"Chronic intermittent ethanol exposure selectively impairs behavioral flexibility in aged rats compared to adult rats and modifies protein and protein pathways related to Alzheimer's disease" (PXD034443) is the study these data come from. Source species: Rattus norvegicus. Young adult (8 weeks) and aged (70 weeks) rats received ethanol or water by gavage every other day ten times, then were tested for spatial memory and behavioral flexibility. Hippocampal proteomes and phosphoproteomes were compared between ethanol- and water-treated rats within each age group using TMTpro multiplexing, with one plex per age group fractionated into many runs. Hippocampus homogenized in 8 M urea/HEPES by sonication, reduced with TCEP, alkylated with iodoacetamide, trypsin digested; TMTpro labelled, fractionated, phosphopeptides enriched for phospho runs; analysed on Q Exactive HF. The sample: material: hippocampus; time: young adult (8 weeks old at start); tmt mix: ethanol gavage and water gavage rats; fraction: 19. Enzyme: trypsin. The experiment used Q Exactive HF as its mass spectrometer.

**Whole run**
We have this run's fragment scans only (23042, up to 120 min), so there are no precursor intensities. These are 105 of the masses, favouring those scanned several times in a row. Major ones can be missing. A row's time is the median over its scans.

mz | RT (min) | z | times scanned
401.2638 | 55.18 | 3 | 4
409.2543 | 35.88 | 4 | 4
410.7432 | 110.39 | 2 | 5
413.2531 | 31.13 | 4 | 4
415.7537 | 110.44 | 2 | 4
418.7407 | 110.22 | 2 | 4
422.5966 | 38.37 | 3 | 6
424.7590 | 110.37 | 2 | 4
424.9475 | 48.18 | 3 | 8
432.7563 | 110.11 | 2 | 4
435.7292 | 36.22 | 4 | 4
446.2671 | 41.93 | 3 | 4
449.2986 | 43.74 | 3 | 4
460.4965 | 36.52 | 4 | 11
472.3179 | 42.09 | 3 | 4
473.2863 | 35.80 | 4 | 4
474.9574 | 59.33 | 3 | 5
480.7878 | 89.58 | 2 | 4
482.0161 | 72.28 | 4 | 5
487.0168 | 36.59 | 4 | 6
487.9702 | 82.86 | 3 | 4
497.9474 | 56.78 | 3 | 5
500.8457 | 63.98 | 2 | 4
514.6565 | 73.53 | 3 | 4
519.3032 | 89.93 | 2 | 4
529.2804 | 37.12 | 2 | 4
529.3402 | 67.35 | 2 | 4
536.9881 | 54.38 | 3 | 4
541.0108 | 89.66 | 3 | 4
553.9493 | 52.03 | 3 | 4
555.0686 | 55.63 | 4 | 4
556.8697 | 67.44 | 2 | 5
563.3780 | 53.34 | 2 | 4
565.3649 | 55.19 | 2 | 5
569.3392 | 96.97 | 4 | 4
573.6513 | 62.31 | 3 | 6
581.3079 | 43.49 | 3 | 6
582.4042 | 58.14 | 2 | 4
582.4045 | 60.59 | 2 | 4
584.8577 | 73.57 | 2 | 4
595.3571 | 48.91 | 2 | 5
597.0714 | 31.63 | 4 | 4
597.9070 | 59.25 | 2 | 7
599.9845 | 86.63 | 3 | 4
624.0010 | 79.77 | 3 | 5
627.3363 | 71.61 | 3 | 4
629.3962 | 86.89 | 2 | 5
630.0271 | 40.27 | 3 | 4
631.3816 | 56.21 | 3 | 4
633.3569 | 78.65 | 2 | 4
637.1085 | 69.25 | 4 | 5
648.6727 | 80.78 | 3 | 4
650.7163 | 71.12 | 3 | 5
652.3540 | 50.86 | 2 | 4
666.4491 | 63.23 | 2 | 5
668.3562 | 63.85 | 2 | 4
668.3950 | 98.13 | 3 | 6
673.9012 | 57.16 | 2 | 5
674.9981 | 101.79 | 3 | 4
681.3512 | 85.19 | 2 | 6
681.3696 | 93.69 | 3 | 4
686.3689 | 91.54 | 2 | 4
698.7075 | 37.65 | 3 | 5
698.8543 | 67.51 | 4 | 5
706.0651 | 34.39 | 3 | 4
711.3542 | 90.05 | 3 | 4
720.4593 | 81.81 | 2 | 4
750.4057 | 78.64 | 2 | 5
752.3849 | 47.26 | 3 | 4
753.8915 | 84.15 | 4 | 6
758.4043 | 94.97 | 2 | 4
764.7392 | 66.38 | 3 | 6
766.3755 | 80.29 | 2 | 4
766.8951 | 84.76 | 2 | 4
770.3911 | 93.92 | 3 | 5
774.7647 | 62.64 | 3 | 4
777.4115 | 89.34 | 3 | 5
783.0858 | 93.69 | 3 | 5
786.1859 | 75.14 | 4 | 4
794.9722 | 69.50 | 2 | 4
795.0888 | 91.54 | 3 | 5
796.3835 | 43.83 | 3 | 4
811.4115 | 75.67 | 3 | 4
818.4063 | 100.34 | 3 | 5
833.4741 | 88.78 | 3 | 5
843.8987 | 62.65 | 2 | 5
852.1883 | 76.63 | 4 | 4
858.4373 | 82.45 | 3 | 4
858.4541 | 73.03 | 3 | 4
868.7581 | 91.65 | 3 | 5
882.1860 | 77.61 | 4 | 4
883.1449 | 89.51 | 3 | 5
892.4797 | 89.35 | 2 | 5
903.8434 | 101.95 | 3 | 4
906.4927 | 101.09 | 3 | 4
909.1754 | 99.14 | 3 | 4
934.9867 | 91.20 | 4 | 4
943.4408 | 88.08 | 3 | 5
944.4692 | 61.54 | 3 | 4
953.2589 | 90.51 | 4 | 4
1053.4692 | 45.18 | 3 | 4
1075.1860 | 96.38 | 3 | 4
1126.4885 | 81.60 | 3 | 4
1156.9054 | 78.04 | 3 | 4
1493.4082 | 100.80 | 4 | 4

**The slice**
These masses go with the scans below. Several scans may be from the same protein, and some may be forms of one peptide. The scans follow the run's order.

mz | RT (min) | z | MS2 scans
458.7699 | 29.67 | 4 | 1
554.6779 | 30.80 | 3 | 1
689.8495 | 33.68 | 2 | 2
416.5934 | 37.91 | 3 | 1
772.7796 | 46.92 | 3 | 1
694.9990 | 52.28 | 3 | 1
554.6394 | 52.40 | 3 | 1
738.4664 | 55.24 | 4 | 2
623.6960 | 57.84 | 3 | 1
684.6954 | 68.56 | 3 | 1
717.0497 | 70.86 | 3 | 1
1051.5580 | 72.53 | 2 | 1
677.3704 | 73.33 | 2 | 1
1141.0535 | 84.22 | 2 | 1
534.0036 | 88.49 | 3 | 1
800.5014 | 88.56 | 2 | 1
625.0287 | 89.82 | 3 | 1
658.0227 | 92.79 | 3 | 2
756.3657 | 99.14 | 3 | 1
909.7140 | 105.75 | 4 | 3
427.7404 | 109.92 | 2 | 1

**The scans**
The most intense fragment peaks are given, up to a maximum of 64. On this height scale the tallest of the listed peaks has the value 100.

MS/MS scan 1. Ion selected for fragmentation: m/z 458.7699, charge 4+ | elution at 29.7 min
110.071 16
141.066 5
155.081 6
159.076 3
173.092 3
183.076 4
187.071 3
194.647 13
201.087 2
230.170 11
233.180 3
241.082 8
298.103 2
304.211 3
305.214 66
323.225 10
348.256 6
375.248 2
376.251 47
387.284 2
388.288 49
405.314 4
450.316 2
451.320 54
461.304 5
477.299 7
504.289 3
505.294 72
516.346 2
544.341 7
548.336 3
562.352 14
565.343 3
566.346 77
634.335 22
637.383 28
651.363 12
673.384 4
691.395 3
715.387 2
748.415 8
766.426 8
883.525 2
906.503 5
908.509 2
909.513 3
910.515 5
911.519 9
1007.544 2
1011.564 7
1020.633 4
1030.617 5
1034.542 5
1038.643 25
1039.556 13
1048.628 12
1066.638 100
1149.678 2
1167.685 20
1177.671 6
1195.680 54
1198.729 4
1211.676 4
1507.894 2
Fragment matches:
m/z 159.076: int(AD-CO)
m/z 173.092: int(EA-CO)
m/z 183.076: int(EA-H2O)
m/z 187.071: int(AD)
m/z 201.087: int(EA)
m/z 305.214: whole tag
m/z 348.256: a1
m/z 376.251: b1
m/z 451.320: y1
m/z 477.299: a2
m/z 505.294: b2
m/z 544.341: int(EK[+304.2071]-H2O)
m/z 548.336: y2-H2O
m/z 562.352: int(EK[+304.2071])
m/z 566.346: y2
m/z 634.335: b3
m/z 637.383: y3
m/z 673.384: int(EEK[+304.2071]-H2O)
m/z 691.395: int(EEK[+304.2071])
m/z 748.415: y4-H2O
m/z 766.426: y4
m/z 1038.643: a4
m/z 1048.628: b4-H2O
m/z 1066.638: b4
m/z 1167.685: a5
m/z 1177.671: b5-H2O
m/z 1195.680: b5
m/z 1198.729: y5
Likeliest peptide: [+304.2071]-AEEK[+304.2071]EADK[+304.2071] (almost certain, 99%)
Source protein: Brain acid soluble protein 1 (Basp1, Q05175)

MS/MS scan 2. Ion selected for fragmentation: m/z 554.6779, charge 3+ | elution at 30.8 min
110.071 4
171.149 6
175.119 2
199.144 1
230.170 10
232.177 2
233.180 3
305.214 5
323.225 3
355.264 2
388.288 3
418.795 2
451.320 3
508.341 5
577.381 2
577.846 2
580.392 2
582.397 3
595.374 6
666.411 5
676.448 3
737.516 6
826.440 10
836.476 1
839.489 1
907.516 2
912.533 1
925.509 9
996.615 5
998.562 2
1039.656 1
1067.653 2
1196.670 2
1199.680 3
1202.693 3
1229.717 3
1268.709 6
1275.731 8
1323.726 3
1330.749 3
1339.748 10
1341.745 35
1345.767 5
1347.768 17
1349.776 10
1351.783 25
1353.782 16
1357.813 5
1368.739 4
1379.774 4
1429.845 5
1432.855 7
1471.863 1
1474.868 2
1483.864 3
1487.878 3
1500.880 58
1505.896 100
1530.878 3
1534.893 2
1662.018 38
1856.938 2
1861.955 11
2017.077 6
Fragment matches:
m/z 305.214: whole tag
m/z 418.795: b2++
m/z 451.320: y1
m/z 508.341: y2
m/z 577.846: b5++
m/z 595.374: y3
m/z 666.411: y4
m/z 737.516: b1
m/z 826.440: y5
m/z 925.509: y6
m/z 996.615: b3
m/z 1039.656: a4
m/z 1067.653: b4
m/z 1662.018: precursor
Likeliest peptide: [+304.2071]-K[+304.2071]VC[+57.0215]ASGK[+304.2071] (highly likely, 90%)
Source protein: Serine/threonine-protein phosphatase 2A 55 kDa regulatory subunit B alpha isoform (Ppp2r2a, P36876)

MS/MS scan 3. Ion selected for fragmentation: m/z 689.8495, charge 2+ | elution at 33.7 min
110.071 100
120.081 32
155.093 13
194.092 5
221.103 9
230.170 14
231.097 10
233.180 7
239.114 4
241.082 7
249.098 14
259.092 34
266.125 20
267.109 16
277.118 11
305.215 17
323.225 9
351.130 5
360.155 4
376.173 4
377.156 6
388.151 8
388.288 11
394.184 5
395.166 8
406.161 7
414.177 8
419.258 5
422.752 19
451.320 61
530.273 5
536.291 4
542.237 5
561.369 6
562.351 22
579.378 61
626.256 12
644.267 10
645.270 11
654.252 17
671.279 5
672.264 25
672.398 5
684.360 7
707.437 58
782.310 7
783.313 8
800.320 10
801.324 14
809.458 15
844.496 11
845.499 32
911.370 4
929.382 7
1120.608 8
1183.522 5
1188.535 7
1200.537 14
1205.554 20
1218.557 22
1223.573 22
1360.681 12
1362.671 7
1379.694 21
Fragment matches:
m/z 110.071: immonium H
m/z 120.081: immonium F
m/z 231.097: a2
m/z 239.114: int(EH-CO)
m/z 241.082: b2-H2O
m/z 249.098: int(EH-H2O)
m/z 259.092: b2
m/z 266.125: int(HQ)
m/z 267.109: int(EH)
m/z 277.118: int(EF)
m/z 305.215: whole tag
m/z 377.156: int(EHQ-H2O)
m/z 388.151: b3-H2O
m/z 394.184: int(HQQ)
m/z 395.166: int(EHQ)
m/z 406.161: b3
m/z 414.177: int(FEH)
m/z 422.752: y4++
m/z 451.320: y1
m/z 542.237: int(FEHQ)
m/z 561.369: y2-H2O
m/z 562.351: y2-NH3
m/z 579.378: y2
m/z 644.267: a5
m/z 654.252: b5-H2O
m/z 672.264: b5
m/z 707.437: y3
m/z 782.310: b6-H2O
m/z 800.320: b6
m/z 844.496: y4
m/z 1120.608: y6
Likeliest peptide: EEFEHQQK[+304.2071] (almost certain, 99%)
Source protein: Heat shock cognate 71 kDa protein (Hspa8, P63018)

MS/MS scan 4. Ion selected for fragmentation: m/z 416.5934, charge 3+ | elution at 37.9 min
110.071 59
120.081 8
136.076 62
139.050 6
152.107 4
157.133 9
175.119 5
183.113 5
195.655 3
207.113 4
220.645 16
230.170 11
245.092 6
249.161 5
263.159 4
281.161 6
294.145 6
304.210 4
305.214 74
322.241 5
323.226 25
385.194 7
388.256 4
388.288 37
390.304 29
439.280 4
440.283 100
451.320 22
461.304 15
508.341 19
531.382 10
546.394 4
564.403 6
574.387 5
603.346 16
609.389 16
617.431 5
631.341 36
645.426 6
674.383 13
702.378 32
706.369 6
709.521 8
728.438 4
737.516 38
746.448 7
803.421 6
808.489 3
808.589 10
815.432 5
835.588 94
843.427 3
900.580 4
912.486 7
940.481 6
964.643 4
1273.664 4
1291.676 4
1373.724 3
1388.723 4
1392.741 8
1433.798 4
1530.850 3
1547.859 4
Fragment matches: none made
Likeliest peptide: no confident match

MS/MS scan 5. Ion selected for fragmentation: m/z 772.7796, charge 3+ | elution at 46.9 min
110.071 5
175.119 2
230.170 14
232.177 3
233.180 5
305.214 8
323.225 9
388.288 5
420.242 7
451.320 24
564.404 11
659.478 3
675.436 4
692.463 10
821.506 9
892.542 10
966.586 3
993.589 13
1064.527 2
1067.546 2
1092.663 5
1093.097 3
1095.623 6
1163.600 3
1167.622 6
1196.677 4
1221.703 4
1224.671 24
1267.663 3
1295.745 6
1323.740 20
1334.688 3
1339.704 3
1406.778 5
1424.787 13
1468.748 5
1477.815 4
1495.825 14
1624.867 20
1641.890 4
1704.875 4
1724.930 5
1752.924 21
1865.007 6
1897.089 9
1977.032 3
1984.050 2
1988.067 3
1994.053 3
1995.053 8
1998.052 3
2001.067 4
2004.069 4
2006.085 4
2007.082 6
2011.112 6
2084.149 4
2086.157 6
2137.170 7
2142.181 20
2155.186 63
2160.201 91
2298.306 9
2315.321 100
Fragment matches:
m/z 305.214: whole tag
m/z 420.242: b1
m/z 451.320: y1
m/z 564.404: y2
m/z 675.436: y3-NH3
m/z 692.463: y3
m/z 821.506: y4
m/z 892.542: y5
m/z 966.586: b3
m/z 993.589: y6
m/z 1092.663: y7
m/z 1095.623: b4
m/z 1196.677: a5
m/z 1221.703: y8
m/z 1224.671: b5
m/z 1295.745: a6
m/z 1323.740: b6
m/z 1406.778: b7-H2O
m/z 1424.787: b7
m/z 1477.815: b8-H2O
m/z 1495.825: b8
m/z 1624.867: b9
m/z 1724.930: a10
m/z 1752.924: b10
m/z 1897.089: y11
Likeliest peptide: [+304.2071]-DNK[+304.2071]EEVTAEQLK[+304.2071] (almost certain, 99%)
Source protein: U3 small nucleolar RNA-associated protein 11 (Utp11, A6IS47)

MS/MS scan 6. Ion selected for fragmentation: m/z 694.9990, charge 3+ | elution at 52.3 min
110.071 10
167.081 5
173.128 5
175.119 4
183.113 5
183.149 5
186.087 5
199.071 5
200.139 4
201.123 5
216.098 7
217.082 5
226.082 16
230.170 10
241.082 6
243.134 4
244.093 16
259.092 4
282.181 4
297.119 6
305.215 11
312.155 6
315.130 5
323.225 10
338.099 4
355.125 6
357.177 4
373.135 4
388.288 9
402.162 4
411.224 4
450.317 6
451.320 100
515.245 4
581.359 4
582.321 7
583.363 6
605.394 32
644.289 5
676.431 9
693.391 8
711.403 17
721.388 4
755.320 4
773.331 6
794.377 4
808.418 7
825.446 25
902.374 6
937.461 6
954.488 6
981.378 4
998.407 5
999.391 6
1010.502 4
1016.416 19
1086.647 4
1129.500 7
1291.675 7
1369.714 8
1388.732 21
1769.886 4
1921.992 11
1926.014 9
Fragment matches:
m/z 173.128: a2
m/z 183.113: b2-H2O
m/z 186.087: int(GQ)
m/z 199.071: int(SE-H2O)
m/z 201.123: b2
m/z 216.098: int(EN-CO)
m/z 217.082: int(SE)
m/z 226.082: int(EN-H2O)
m/z 241.082: int(EE-H2O)
m/z 243.134: int(LE)
m/z 244.093: int(EN)
m/z 259.092: int(EE)
m/z 297.119: int(EGQ-H2O)
m/z 305.215: whole tag
m/z 312.155: b3-H2O
m/z 315.130: int(EGQ)
m/z 355.125: int(EEN-H2O)
m/z 357.177: int(ENL)
m/z 373.135: int(EEN)
m/z 402.162: int(SEGQ)
m/z 451.320: y1
m/z 515.245: b5
m/z 644.289: b6
m/z 693.391: y3-H2O
m/z 711.403: y3
m/z 755.320: b7-H2O
m/z 773.331: b7
m/z 808.418: y4-NH3
m/z 825.446: y4
m/z 902.374: b8
m/z 937.461: y5-NH3
m/z 954.488: y5
m/z 998.407: b9-H2O
m/z 999.391: b9-NH3
m/z 1016.416: b9
m/z 1129.500: b10
Likeliest peptide: LSEGQEEENLENEMK[+304.2071] (almost certain, 99%)
Source protein: Rab GTPase-binding effector protein 1 (Rabep1, O35550)

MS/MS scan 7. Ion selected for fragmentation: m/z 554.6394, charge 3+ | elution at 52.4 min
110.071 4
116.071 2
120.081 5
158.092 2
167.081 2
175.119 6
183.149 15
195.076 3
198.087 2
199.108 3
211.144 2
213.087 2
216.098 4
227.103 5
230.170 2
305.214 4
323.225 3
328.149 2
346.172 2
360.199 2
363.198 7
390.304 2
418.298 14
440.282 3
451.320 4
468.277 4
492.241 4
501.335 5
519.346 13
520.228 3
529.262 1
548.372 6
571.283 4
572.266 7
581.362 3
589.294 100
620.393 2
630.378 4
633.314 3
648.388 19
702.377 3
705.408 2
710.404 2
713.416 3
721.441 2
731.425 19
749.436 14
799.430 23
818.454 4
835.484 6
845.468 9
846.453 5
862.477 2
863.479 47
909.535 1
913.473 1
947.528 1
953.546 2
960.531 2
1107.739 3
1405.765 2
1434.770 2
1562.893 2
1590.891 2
Fragment matches:
m/z 158.092: y1-NH3
m/z 175.119: y1
m/z 183.149: int(PI-CO)
m/z 198.087: int(TN-H2O)
m/z 199.108: int(PE-CO)
m/z 211.144: int(PI)
m/z 216.098: int(TN)
m/z 227.103: int(PE)
m/z 305.214: whole tag
m/z 328.149: int(PET)
m/z 346.172: y3-NH3
m/z 363.198: y3
m/z 390.304: a1
m/z 418.298: b1
m/z 492.241: y4
m/z 501.335: b2-H2O
m/z 519.346: b2
m/z 571.283: y5-H2O
m/z 572.266: y5-NH3
m/z 589.294: y5
m/z 620.393: a3
m/z 630.378: b3-H2O
m/z 648.388: b3
m/z 702.377: y6
m/z 721.441: a4
m/z 731.425: b4-H2O
m/z 749.436: b4
m/z 799.430: y7
m/z 835.484: a5
m/z 845.468: b5-H2O
m/z 846.453: b5-NH3
m/z 863.479: b5
m/z 913.473: y8
m/z 960.531: b6
Likeliest peptide: [+304.2071]-LTETNPIPETSR (almost certain, 99%)
Source protein: Potassium voltage-gated channel subfamily B member 1 (Kcnb1, P15387)
Another precursor seems to contribute: [+304.2071]-YIETSELC[+57.0215]GGAR/3 at m/z 553.95, with y4 360.199, y5 520.228, b2 581.362, y6 633.314, b3 710.404

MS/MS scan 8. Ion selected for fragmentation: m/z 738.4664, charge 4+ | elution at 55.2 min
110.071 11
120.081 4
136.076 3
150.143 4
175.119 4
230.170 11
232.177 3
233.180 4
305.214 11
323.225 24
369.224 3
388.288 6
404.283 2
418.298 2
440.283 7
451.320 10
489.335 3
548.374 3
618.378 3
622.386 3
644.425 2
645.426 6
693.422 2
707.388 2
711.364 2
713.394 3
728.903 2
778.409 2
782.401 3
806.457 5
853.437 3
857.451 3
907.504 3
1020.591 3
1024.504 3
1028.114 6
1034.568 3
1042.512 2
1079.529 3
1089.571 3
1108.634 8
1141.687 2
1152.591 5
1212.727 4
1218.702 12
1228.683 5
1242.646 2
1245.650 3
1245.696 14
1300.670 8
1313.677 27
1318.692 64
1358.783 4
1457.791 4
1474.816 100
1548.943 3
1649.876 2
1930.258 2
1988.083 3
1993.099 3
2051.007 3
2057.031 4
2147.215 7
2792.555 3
Fragment matches:
m/z 305.214: whole tag
m/z 451.320: y1
m/z 489.335: b2
m/z 548.374: y2
m/z 644.425: y9+++
m/z 645.426: y3
m/z 806.457: b5
m/z 907.504: b6
m/z 1020.591: b7
Likeliest peptide: [+304.2071]-ALTESTLPK[+304.2071]PVQK[+304.2071]PPK[+304.2071] (highly likely, 90%)
Source protein: Double-stranded RNA-binding protein Staufen homolog 2 (Stau2, Q68SB1)

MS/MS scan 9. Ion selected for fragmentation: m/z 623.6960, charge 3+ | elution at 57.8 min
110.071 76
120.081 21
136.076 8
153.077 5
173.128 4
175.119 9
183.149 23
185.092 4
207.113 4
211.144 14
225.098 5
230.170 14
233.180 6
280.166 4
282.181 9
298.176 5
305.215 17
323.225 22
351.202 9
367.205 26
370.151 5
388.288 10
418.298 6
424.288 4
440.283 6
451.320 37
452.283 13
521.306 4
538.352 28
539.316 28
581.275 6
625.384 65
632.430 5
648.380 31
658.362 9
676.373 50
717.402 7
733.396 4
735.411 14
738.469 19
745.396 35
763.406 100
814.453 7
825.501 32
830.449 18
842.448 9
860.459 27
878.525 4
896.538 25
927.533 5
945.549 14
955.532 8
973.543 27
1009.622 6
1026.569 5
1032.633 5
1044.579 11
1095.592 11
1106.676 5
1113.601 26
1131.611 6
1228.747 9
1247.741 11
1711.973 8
Fragment matches:
m/z 110.071: immonium H
m/z 120.081: immonium F
m/z 183.149: int(PL-CO)
m/z 185.092: int(SP)
m/z 211.144: int(PL)
m/z 225.098: int(SH)
m/z 280.166: int(SPL-H2O)
m/z 282.181: int(PLA)
m/z 298.176: int(SPL)
m/z 305.215: whole tag
m/z 424.288: a1
m/z 451.320: y1
m/z 452.283: b1
m/z 521.306: b2-H2O
m/z 538.352: y2
m/z 539.316: b2
m/z 625.384: y3
m/z 648.380: a3
m/z 658.362: b3-H2O
m/z 676.373: b3
m/z 735.411: a4
m/z 738.469: y4
m/z 745.396: b4-H2O
m/z 763.406: b4
m/z 825.501: y5
m/z 842.448: b5-H2O
m/z 860.459: b5
m/z 878.525: y6-H2O
m/z 896.538: y6
m/z 945.549: a6
m/z 955.532: b6-H2O
m/z 973.543: b6
m/z 1009.622: y7
m/z 1026.569: b7-H2O
m/z 1044.579: b7
m/z 1106.676: y8
m/z 1113.601: b8-H2O
m/z 1131.611: b8
Likeliest peptide: [+304.2071]-FSHSPLASLSSK[+304.2071] (almost certain, 99%)
Source protein: Potassium voltage-gated channel subfamily B member 1 (Kcnb1, P15387)

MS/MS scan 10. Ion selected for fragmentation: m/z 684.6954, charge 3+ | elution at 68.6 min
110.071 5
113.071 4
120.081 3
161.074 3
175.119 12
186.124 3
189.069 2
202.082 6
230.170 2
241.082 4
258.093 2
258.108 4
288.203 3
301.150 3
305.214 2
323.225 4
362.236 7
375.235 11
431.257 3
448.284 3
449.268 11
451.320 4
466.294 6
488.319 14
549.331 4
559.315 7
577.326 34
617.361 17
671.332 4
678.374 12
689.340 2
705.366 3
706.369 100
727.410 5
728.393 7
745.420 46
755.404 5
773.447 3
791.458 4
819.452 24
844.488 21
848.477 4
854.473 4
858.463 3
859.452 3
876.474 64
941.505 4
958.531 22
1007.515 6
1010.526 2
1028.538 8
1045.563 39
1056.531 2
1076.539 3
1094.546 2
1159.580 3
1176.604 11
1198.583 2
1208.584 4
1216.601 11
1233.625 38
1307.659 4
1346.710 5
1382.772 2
Fragment matches:
m/z 161.074: int(GM-CO)
m/z 175.119: y1
m/z 189.069: int(GM)
m/z 202.082: int(SN)
m/z 258.108: int(QE)
m/z 288.203: y2
m/z 301.150: int(SNV)
m/z 305.214: whole tag
m/z 362.236: b1
m/z 375.235: y3
m/z 431.257: b2-H2O
m/z 449.268: b2
m/z 488.319: y4
m/z 549.331: a3
m/z 559.315: b3-H2O
m/z 577.326: b3
m/z 617.361: y5
m/z 678.374: a4
m/z 689.340: b4-NH3
m/z 706.369: b4
m/z 727.410: y6-H2O
m/z 728.393: y6-NH3
m/z 745.420: y6
m/z 791.458: a5
m/z 819.452: b5
m/z 844.488: y7
m/z 848.477: a6
m/z 858.463: b6-H2O
m/z 859.452: b6-NH3
m/z 876.474: b6
m/z 941.505: y8-NH3
m/z 958.531: y8
m/z 1007.515: b7
m/z 1028.538: y9-NH3
m/z 1045.563: y9
m/z 1076.539: b8-H2O
m/z 1094.546: b8
m/z 1159.580: y10-NH3
m/z 1176.604: y10
m/z 1208.584: b9
m/z 1216.601: y11-NH3
m/z 1233.625: y11
m/z 1307.659: b10
m/z 1346.710: y12
Likeliest peptide: [+304.2071]-GSQELGMSNVQELSLR (almost certain, 99%)
Source protein: Brefeldin A-inhibited guanine nucleotide-exchange protein 1 (Arfgef1, D4A631)

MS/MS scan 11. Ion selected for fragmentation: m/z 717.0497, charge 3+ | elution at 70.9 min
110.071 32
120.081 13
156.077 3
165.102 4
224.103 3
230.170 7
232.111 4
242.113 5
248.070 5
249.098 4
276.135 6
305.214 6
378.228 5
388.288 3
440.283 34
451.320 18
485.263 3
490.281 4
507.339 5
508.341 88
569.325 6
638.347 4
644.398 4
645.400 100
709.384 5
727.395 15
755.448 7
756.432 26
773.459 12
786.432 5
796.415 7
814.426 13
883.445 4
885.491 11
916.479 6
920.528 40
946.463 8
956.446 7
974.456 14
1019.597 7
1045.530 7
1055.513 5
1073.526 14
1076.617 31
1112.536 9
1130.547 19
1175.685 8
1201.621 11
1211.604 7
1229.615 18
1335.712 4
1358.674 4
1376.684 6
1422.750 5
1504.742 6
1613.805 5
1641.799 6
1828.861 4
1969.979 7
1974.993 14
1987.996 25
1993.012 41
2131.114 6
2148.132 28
Fragment matches:
m/z 110.071: immonium H
m/z 120.081: immonium F
m/z 248.070: int(SC[+57.0215])
m/z 276.135: int(FQ)
m/z 305.214: whole tag
m/z 451.320: y1
m/z 508.341: y2
m/z 645.400: y3
m/z 709.384: b4-H2O
m/z 727.395: b4
m/z 755.448: y4-H2O
m/z 756.432: y4-NH3
m/z 773.459: y4
m/z 786.432: a5
m/z 796.415: b5-H2O
m/z 814.426: b5
m/z 920.528: y5
m/z 946.463: a6
m/z 956.446: b6-H2O
m/z 974.456: b6
m/z 1019.597: y6
m/z 1045.530: a7
m/z 1055.513: b7-H2O
m/z 1073.526: b7
m/z 1076.617: y7
m/z 1112.536: b8-H2O
m/z 1130.547: b8
m/z 1175.685: y8
m/z 1201.621: a9
m/z 1211.604: b9-H2O
m/z 1229.615: b9
m/z 1335.712: y9
m/z 1358.674: b10-H2O
m/z 1376.684: b10
m/z 1422.750: y10
m/z 1504.742: b11
m/z 1613.805: a12
m/z 1641.799: b12
Likeliest peptide: [+304.2071]-GTTYSC[+57.0215]VGVFQHGK[+304.2071] (almost certain, 99%)
Source protein: Heat shock cognate 71 kDa protein (Hspa8, P63018) (or a close relative)

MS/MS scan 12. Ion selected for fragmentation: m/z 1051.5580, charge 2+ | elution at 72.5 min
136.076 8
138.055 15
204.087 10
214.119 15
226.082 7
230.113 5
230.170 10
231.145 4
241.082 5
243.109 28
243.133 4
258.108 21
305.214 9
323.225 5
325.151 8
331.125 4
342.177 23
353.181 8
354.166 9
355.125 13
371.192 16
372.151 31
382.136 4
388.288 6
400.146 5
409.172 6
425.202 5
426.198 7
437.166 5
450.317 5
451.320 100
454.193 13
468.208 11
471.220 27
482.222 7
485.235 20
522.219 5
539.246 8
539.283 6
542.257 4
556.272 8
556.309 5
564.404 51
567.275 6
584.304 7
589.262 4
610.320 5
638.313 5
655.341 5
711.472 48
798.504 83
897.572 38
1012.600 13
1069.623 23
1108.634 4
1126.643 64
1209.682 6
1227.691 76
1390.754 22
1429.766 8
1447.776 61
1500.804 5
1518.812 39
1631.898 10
Fragment matches:
m/z 136.076: immonium Y
m/z 214.119: b2
m/z 230.113: int(QE-CO)
m/z 243.109: int(NQ)
m/z 243.133: int(EL)
m/z 258.108: int(QE)
m/z 305.214: whole tag
m/z 325.151: b3-NH3
m/z 331.125: int(TGGD)
m/z 342.177: b3
m/z 353.181: int(QEL-H2O)
m/z 371.192: int(QEL)
m/z 372.151: int(NQE)
m/z 451.320: y1
m/z 454.193: b4-NH3
m/z 471.220: b4
m/z 485.235: int(NQEL)
m/z 556.309: a5
m/z 564.404: y2
m/z 567.275: b5-NH3
m/z 584.304: b5
m/z 638.313: b6-NH3
m/z 655.341: b6
m/z 711.472: y3
m/z 798.504: y4
m/z 897.572: y5
m/z 1012.600: y6
m/z 1069.623: y7
m/z 1108.634: y8-H2O
m/z 1126.643: y8
m/z 1209.682: y9-H2O
m/z 1227.691: y9
m/z 1390.754: y10
m/z 1429.766: y11-H2O
m/z 1447.776: y11
m/z 1500.804: y12-H2O
m/z 1518.812: y12
m/z 1631.898: y13
Likeliest peptide: VNQELAGYTGGDVSFIK[+304.2071] (almost certain, 99%)
Source protein: Sorting and assembly machinery component 50 homolog (Samm50, Q6AXV4)

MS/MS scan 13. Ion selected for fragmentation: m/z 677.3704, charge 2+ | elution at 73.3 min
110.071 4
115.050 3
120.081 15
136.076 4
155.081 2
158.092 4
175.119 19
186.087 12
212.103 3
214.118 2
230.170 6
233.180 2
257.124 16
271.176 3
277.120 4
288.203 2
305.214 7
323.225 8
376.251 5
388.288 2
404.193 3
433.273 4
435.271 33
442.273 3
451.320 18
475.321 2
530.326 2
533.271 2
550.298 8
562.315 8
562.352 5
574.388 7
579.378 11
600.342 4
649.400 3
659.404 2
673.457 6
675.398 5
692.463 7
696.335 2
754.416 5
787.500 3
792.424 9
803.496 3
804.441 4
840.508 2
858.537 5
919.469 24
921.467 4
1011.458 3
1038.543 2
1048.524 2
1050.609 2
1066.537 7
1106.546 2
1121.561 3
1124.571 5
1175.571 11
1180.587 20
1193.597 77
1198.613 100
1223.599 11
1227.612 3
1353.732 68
Fragment matches:
m/z 120.081: immonium F
m/z 158.092: y1-NH3
m/z 175.119: y1
m/z 271.176: y2-NH3
m/z 288.203: y2
m/z 305.214: whole tag
m/z 433.273: b1
m/z 435.271: y3
m/z 533.271: y4-NH3
m/z 550.298: y4
m/z 562.315: b2
m/z 675.398: b3
m/z 792.424: y6
m/z 804.441: b4
m/z 919.469: b5
m/z 921.467: y7
m/z 1038.543: a6
m/z 1048.524: b6-H2O
m/z 1066.537: b6
m/z 1353.732: precursor
Likeliest peptide: [+304.2071]-QELEDFLR (almost certain, 99%)
Source protein: Rab GTPase-binding effector protein 1 (Rabep1, O35550)

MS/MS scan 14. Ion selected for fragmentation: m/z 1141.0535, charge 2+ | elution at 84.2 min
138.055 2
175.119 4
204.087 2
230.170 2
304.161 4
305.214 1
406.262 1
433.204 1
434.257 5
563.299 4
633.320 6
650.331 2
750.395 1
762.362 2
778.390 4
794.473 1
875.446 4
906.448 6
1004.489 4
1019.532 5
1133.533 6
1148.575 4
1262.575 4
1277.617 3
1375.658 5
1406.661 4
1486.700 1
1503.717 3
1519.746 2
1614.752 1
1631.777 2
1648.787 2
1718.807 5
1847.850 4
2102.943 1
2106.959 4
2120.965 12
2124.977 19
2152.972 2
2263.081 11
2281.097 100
Fragment matches:
m/z 175.119: y1
m/z 304.161: y2
m/z 305.214: whole tag
m/z 406.262: a1
m/z 433.204: y3
m/z 434.257: b1
m/z 563.299: b2
m/z 633.320: y5
m/z 650.331: b3
m/z 750.395: a4
m/z 762.362: y6
m/z 778.390: b4
m/z 875.446: y7
m/z 906.448: b5
m/z 1004.489: y8
m/z 1019.532: b6
m/z 1133.533: y9
m/z 1148.575: b7
m/z 1262.575: y10
m/z 1277.617: b8
m/z 1375.658: y11
m/z 1406.661: b9
m/z 1486.700: y12-NH3
m/z 1503.717: y12
m/z 1519.746: b10
m/z 1614.752: y13-NH3
m/z 1631.777: y13
m/z 1648.787: b11
m/z 1718.807: y14
m/z 1847.850: y15
m/z 2281.097: precursor
Likeliest peptide: [+304.2071]-EESQQLEEELESLEER (almost certain, 99%)
Source protein: Myotubularin related protein 7 (Mtmr7, A0A8I6GGY0)

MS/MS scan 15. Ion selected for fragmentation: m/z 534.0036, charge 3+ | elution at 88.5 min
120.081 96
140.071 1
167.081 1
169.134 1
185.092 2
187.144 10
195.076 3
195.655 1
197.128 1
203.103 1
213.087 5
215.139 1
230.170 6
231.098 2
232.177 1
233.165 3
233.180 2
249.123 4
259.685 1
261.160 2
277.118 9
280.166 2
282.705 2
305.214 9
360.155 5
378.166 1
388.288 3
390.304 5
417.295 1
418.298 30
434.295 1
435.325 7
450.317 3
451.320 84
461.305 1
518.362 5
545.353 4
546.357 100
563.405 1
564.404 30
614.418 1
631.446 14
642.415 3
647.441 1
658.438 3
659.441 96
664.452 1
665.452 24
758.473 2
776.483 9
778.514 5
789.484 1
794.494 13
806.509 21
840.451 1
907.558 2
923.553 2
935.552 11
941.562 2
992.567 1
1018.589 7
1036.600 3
Fragment matches:
m/z 120.081: immonium F
m/z 187.144: int(TL-CO)
m/z 197.128: int(TL-H2O)
m/z 203.103: int(ET-CO)
m/z 213.087: int(ET-H2O)
m/z 215.139: int(TL)
m/z 231.098: int(ET)
m/z 233.165: int(LF-CO)
m/z 249.123: int(FE-CO)
m/z 261.160: int(LF)
m/z 277.118: int(FE)
m/z 282.705: y2++
m/z 305.214: whole tag
m/z 360.155: int(FET-H2O)
m/z 378.166: int(FET)
m/z 390.304: a1
m/z 418.298: b1
m/z 434.295: y1-NH3
m/z 451.320: y1
m/z 518.362: a2
m/z 546.357: b2
m/z 564.404: y2
m/z 631.446: a3
m/z 642.415: b3-NH3
m/z 647.441: y3-H2O
m/z 659.441: b3
m/z 665.452: y3
m/z 776.483: y4-H2O
m/z 778.514: a4
m/z 789.484: b4-NH3
m/z 794.494: y4
m/z 806.509: b4
m/z 907.558: a5
m/z 923.553: y5-H2O
m/z 935.552: b5
m/z 941.562: y5
m/z 1018.589: b6-H2O
m/z 1036.600: b6
Likeliest peptide: [+304.2071]-LQLFETLK[+304.2071] (almost certain, 99%)
Source protein: threonine--tRNA ligase (Tars3, A0A8I6AAW1)

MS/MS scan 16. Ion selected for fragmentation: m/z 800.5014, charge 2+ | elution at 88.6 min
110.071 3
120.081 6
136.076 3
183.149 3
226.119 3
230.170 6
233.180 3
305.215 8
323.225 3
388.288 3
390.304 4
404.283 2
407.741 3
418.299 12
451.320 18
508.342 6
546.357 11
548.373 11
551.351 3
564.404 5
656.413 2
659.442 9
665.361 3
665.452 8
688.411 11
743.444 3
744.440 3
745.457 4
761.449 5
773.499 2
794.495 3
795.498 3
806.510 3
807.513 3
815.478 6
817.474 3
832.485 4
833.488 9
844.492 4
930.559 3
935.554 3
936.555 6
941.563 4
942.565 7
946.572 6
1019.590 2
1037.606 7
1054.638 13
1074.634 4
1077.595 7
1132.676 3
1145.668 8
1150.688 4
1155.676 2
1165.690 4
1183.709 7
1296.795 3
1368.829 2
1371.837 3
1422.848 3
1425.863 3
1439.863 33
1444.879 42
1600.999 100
Same neutral mass as scan 15, at another charge and at about the same time. Recurring here: that scan's b3, b4, b5, y1, y2, y3, y4 and y5.
Fragment matches:
m/z 120.081: immonium F
m/z 305.215: whole tag
m/z 390.304: a1
m/z 418.299: b1
m/z 451.320: y1
m/z 546.357: b2
m/z 564.404: y2
m/z 659.442: b3
m/z 665.452: y3
m/z 794.495: y4
m/z 806.510: b4
m/z 935.554: b5
m/z 941.563: y5
m/z 1054.638: y6
m/z 1165.690: y7-NH3
Likeliest peptide: [+304.2071]-LQLFETLK[+304.2071] (almost certain, 99%)
Source protein: threonine--tRNA ligase (Tars3, A0A8I6AAW1)

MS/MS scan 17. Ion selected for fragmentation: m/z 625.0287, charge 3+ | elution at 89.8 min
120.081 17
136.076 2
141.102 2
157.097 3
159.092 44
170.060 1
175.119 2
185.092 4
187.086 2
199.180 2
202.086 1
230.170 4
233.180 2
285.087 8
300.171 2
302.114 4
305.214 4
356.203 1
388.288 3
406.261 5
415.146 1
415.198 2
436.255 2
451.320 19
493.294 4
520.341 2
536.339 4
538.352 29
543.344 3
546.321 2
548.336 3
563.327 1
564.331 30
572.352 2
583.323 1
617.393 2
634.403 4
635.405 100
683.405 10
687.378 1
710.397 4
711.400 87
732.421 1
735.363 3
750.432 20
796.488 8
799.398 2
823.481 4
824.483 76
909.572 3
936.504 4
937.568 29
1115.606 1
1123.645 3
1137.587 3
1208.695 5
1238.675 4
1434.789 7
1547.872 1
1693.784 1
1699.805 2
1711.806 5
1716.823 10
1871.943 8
Fragment matches:
m/z 120.081: immonium F
m/z 157.097: int(PS-CO)
m/z 159.092: immonium W
m/z 185.092: int(PS)
m/z 300.171: int(LW)
m/z 302.114: int(WD)
m/z 305.214: whole tag
m/z 406.261: b1
m/z 415.198: int(LWD)
m/z 451.320: y1
m/z 493.294: b2
m/z 520.341: y2-H2O
m/z 536.339: a3
m/z 538.352: y2
m/z 546.321: b3-H2O
m/z 564.331: b3
m/z 617.393: y3-H2O
m/z 635.405: y3
m/z 683.405: a4
m/z 711.400: b4
m/z 732.421: y4-H2O
m/z 750.432: y4
m/z 796.488: a5
m/z 824.483: b5
m/z 909.572: a6
m/z 936.504: y5
m/z 937.568: b6
m/z 1123.645: b7
m/z 1238.675: b8
Likeliest peptide: [+304.2071]-TSAFLLWDPSK[+304.2071] (almost certain, 99%)
Source protein: Flavin reductase (NADPH) (Blvrb, A0A8I5ZUN1)

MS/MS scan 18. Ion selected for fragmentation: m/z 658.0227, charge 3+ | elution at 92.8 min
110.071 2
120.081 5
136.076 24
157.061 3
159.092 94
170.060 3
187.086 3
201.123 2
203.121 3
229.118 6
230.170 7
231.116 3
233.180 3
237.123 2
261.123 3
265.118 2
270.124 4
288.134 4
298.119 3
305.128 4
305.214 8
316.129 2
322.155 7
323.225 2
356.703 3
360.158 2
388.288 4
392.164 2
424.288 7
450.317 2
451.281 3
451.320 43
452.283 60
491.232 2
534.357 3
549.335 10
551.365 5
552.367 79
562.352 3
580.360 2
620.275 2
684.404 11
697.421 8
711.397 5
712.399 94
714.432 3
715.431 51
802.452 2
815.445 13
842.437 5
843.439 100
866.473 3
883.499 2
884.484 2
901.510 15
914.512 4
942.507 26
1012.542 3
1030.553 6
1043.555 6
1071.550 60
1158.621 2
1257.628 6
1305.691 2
Fragment matches:
m/z 120.081: immonium F
m/z 136.076: immonium Y
m/z 159.092: immonium W
m/z 201.123: int(VE-CO)
m/z 203.121: int(MV-CO)
m/z 229.118: int(VE)
m/z 231.116: int(MV)
m/z 237.123: int(YT-CO)
m/z 261.123: int(PY)
m/z 265.118: int(YT)
m/z 288.134: int(EW-CO)
m/z 298.119: int(EW-H2O)
m/z 305.214: whole tag
m/z 316.129: int(EW)
m/z 360.158: int(MVE)
m/z 392.164: int(PYM)
m/z 424.288: a1
m/z 451.320: y1
m/z 452.283: b1
m/z 491.232: int(PYMV)
m/z 534.357: y2-H2O
m/z 549.335: b2
m/z 552.367: y2
m/z 620.275: int(PYMVE)
m/z 684.404: a3
m/z 697.421: y3-H2O
m/z 712.399: b3
m/z 715.431: y3
m/z 815.445: a4
m/z 843.439: b4
m/z 883.499: y4-H2O
m/z 884.484: y4-NH3
m/z 901.510: y4
m/z 914.512: a5
m/z 942.507: b5
m/z 1012.542: y5-H2O
m/z 1030.553: y5
m/z 1043.555: a6
m/z 1071.550: b6
m/z 1257.628: b7
Likeliest peptide: [+304.2071]-FPYMVEWYTK[+304.2071] (almost certain, 99%)
Source protein: 5'-nucleotidase (Nt5c3a, A6K120)

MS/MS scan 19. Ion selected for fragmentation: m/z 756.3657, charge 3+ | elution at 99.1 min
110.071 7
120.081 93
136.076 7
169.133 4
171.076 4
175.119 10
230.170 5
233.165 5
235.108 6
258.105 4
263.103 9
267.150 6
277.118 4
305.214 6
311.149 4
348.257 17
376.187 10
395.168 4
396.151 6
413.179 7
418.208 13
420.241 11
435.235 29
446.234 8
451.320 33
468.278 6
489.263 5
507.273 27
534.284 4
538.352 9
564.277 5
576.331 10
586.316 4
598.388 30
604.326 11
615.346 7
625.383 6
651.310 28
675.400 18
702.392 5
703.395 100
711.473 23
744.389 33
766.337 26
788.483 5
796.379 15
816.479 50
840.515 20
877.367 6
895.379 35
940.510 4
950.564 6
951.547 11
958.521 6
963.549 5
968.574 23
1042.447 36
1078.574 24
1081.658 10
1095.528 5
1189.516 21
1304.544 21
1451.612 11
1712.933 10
Fragment matches:
m/z 120.081: immonium F
m/z 136.076: immonium Y
m/z 175.119: y1
m/z 235.108: int(FD-CO)
m/z 263.103: int(FD)
m/z 277.118: int(FE)
m/z 305.214: whole tag
m/z 376.187: int(LFD)
m/z 418.208: y3-NH3
m/z 420.241: b1
m/z 435.235: y3
m/z 489.263: b2-H2O
m/z 507.273: b2
m/z 564.277: y4
m/z 576.331: a3
m/z 586.316: b3-H2O
m/z 604.326: b3
m/z 651.310: y5
m/z 675.400: a4
m/z 703.395: b4
m/z 766.337: y6
m/z 788.483: a5
m/z 816.479: b5
m/z 877.367: y7-H2O
m/z 895.379: y7
m/z 963.549: b6
m/z 1042.447: y8
m/z 1078.574: b7
m/z 1189.516: y9
m/z 1304.544: y10
m/z 1451.612: y11
Likeliest peptide: [+304.2071]-DSPVLFDFFEDSEPYR (almost certain, 99%)
Source protein: Histidine-rich glycoprotein (Hrgl1, A6JS41)

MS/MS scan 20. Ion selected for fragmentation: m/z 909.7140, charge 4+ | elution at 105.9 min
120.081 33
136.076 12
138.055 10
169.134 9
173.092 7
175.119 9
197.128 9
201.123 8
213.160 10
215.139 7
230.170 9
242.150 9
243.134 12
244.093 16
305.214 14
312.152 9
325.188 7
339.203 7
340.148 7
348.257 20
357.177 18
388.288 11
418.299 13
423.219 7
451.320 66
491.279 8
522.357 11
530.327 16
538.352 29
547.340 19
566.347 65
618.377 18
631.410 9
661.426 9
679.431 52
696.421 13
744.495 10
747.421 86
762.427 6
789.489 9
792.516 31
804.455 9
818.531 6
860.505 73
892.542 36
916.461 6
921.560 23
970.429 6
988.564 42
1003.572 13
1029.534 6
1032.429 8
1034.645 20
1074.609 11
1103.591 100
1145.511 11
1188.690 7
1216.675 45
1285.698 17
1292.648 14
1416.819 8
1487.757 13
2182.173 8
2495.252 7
Fragment matches: none made
Likeliest peptide: no reliable match

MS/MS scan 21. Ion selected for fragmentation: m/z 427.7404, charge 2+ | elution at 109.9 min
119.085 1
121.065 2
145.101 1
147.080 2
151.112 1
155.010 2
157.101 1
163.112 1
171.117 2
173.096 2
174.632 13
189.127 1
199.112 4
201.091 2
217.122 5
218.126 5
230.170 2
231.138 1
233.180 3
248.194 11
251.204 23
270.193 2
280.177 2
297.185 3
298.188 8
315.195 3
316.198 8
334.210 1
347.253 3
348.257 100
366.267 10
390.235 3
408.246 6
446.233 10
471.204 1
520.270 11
Fragment matches: none made
Likeliest peptide: none found

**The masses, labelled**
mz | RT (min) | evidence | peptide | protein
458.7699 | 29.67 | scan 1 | [+304.2071]-AEEK[+304.2071]EADK[+304.2071] | Basp1
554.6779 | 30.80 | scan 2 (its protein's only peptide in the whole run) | [+304.2071]-K[+304.2071]VC[+57.0215]ASGK[+304.2071] | Ppp2r2a (rests on one peptide)
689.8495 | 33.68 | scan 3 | EEFEHQQK[+304.2071] | Hspa8
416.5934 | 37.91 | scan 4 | unknown | -
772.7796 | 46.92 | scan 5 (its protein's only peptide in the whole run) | [+304.2071]-DNK[+304.2071]EEVTAEQLK[+304.2071] | Utp11 (rests on one peptide)
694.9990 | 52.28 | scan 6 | LSEGQEEENLENEMK[+304.2071] | Rabep1
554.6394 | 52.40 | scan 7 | [+304.2071]-LTETNPIPETSR | Kcnb1
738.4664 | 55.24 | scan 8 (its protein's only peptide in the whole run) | [+304.2071]-ALTESTLPK[+304.2071]PVQK[+304.2071]PPK[+304.2071] | Stau2 (rests on one peptide)
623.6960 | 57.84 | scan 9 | [+304.2071]-FSHSPLASLSSK[+304.2071] | Kcnb1
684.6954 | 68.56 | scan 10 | [+304.2071]-GSQELGMSNVQELSLR | Arfgef1
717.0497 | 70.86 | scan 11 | [+304.2071]-GTTYSC[+57.0215]VGVFQHGK[+304.2071] | Hspa8 (or a close relative)
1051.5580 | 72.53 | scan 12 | VNQELAGYTGGDVSFIK[+304.2071] | Samm50
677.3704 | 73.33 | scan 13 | [+304.2071]-QELEDFLR | Rabep1
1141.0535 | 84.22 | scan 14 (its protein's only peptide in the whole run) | [+304.2071]-EESQQLEEELESLEER | Mtmr7 (rests on one peptide)
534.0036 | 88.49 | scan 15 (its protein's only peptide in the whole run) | [+304.2071]-LQLFETLK[+304.2071] | Tars3 (rests on one peptide)
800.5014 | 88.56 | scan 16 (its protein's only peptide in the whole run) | [+304.2071]-LQLFETLK[+304.2071] | Tars3 (rests on one peptide)
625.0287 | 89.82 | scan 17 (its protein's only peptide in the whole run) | [+304.2071]-TSAFLLWDPSK[+304.2071] | Blvrb (rests on one peptide)
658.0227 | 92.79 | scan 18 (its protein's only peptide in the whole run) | [+304.2071]-FPYMVEWYTK[+304.2071] | Nt5c3a (rests on one peptide)
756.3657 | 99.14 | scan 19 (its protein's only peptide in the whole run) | [+304.2071]-DSPVLFDFFEDSEPYR | Hrgl1 (rests on one peptide)
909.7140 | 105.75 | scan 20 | unknown | -
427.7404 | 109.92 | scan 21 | unknown | -

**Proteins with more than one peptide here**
- Scans 3 and 11: 2 peptides of Heat shock cognate 71 kDa protein (Hspa8, P63018). These scans cover residues 12-25 and 590-597 of its 646 residues. 1 of the peptides could also come from a close relative.
- Scans 6 and 13: 2 peptides of Rab GTPase-binding effector protein 1 (Rabep1, O35550). These scans cover residues 161-175 and 579-586 of its 862 residues.
- Scans 7 and 9: 2 peptides of Potassium voltage-gated channel subfamily B member 1 (Kcnb1, P15387). These scans cover residues 604-615 and 637-648 of its 857 residues.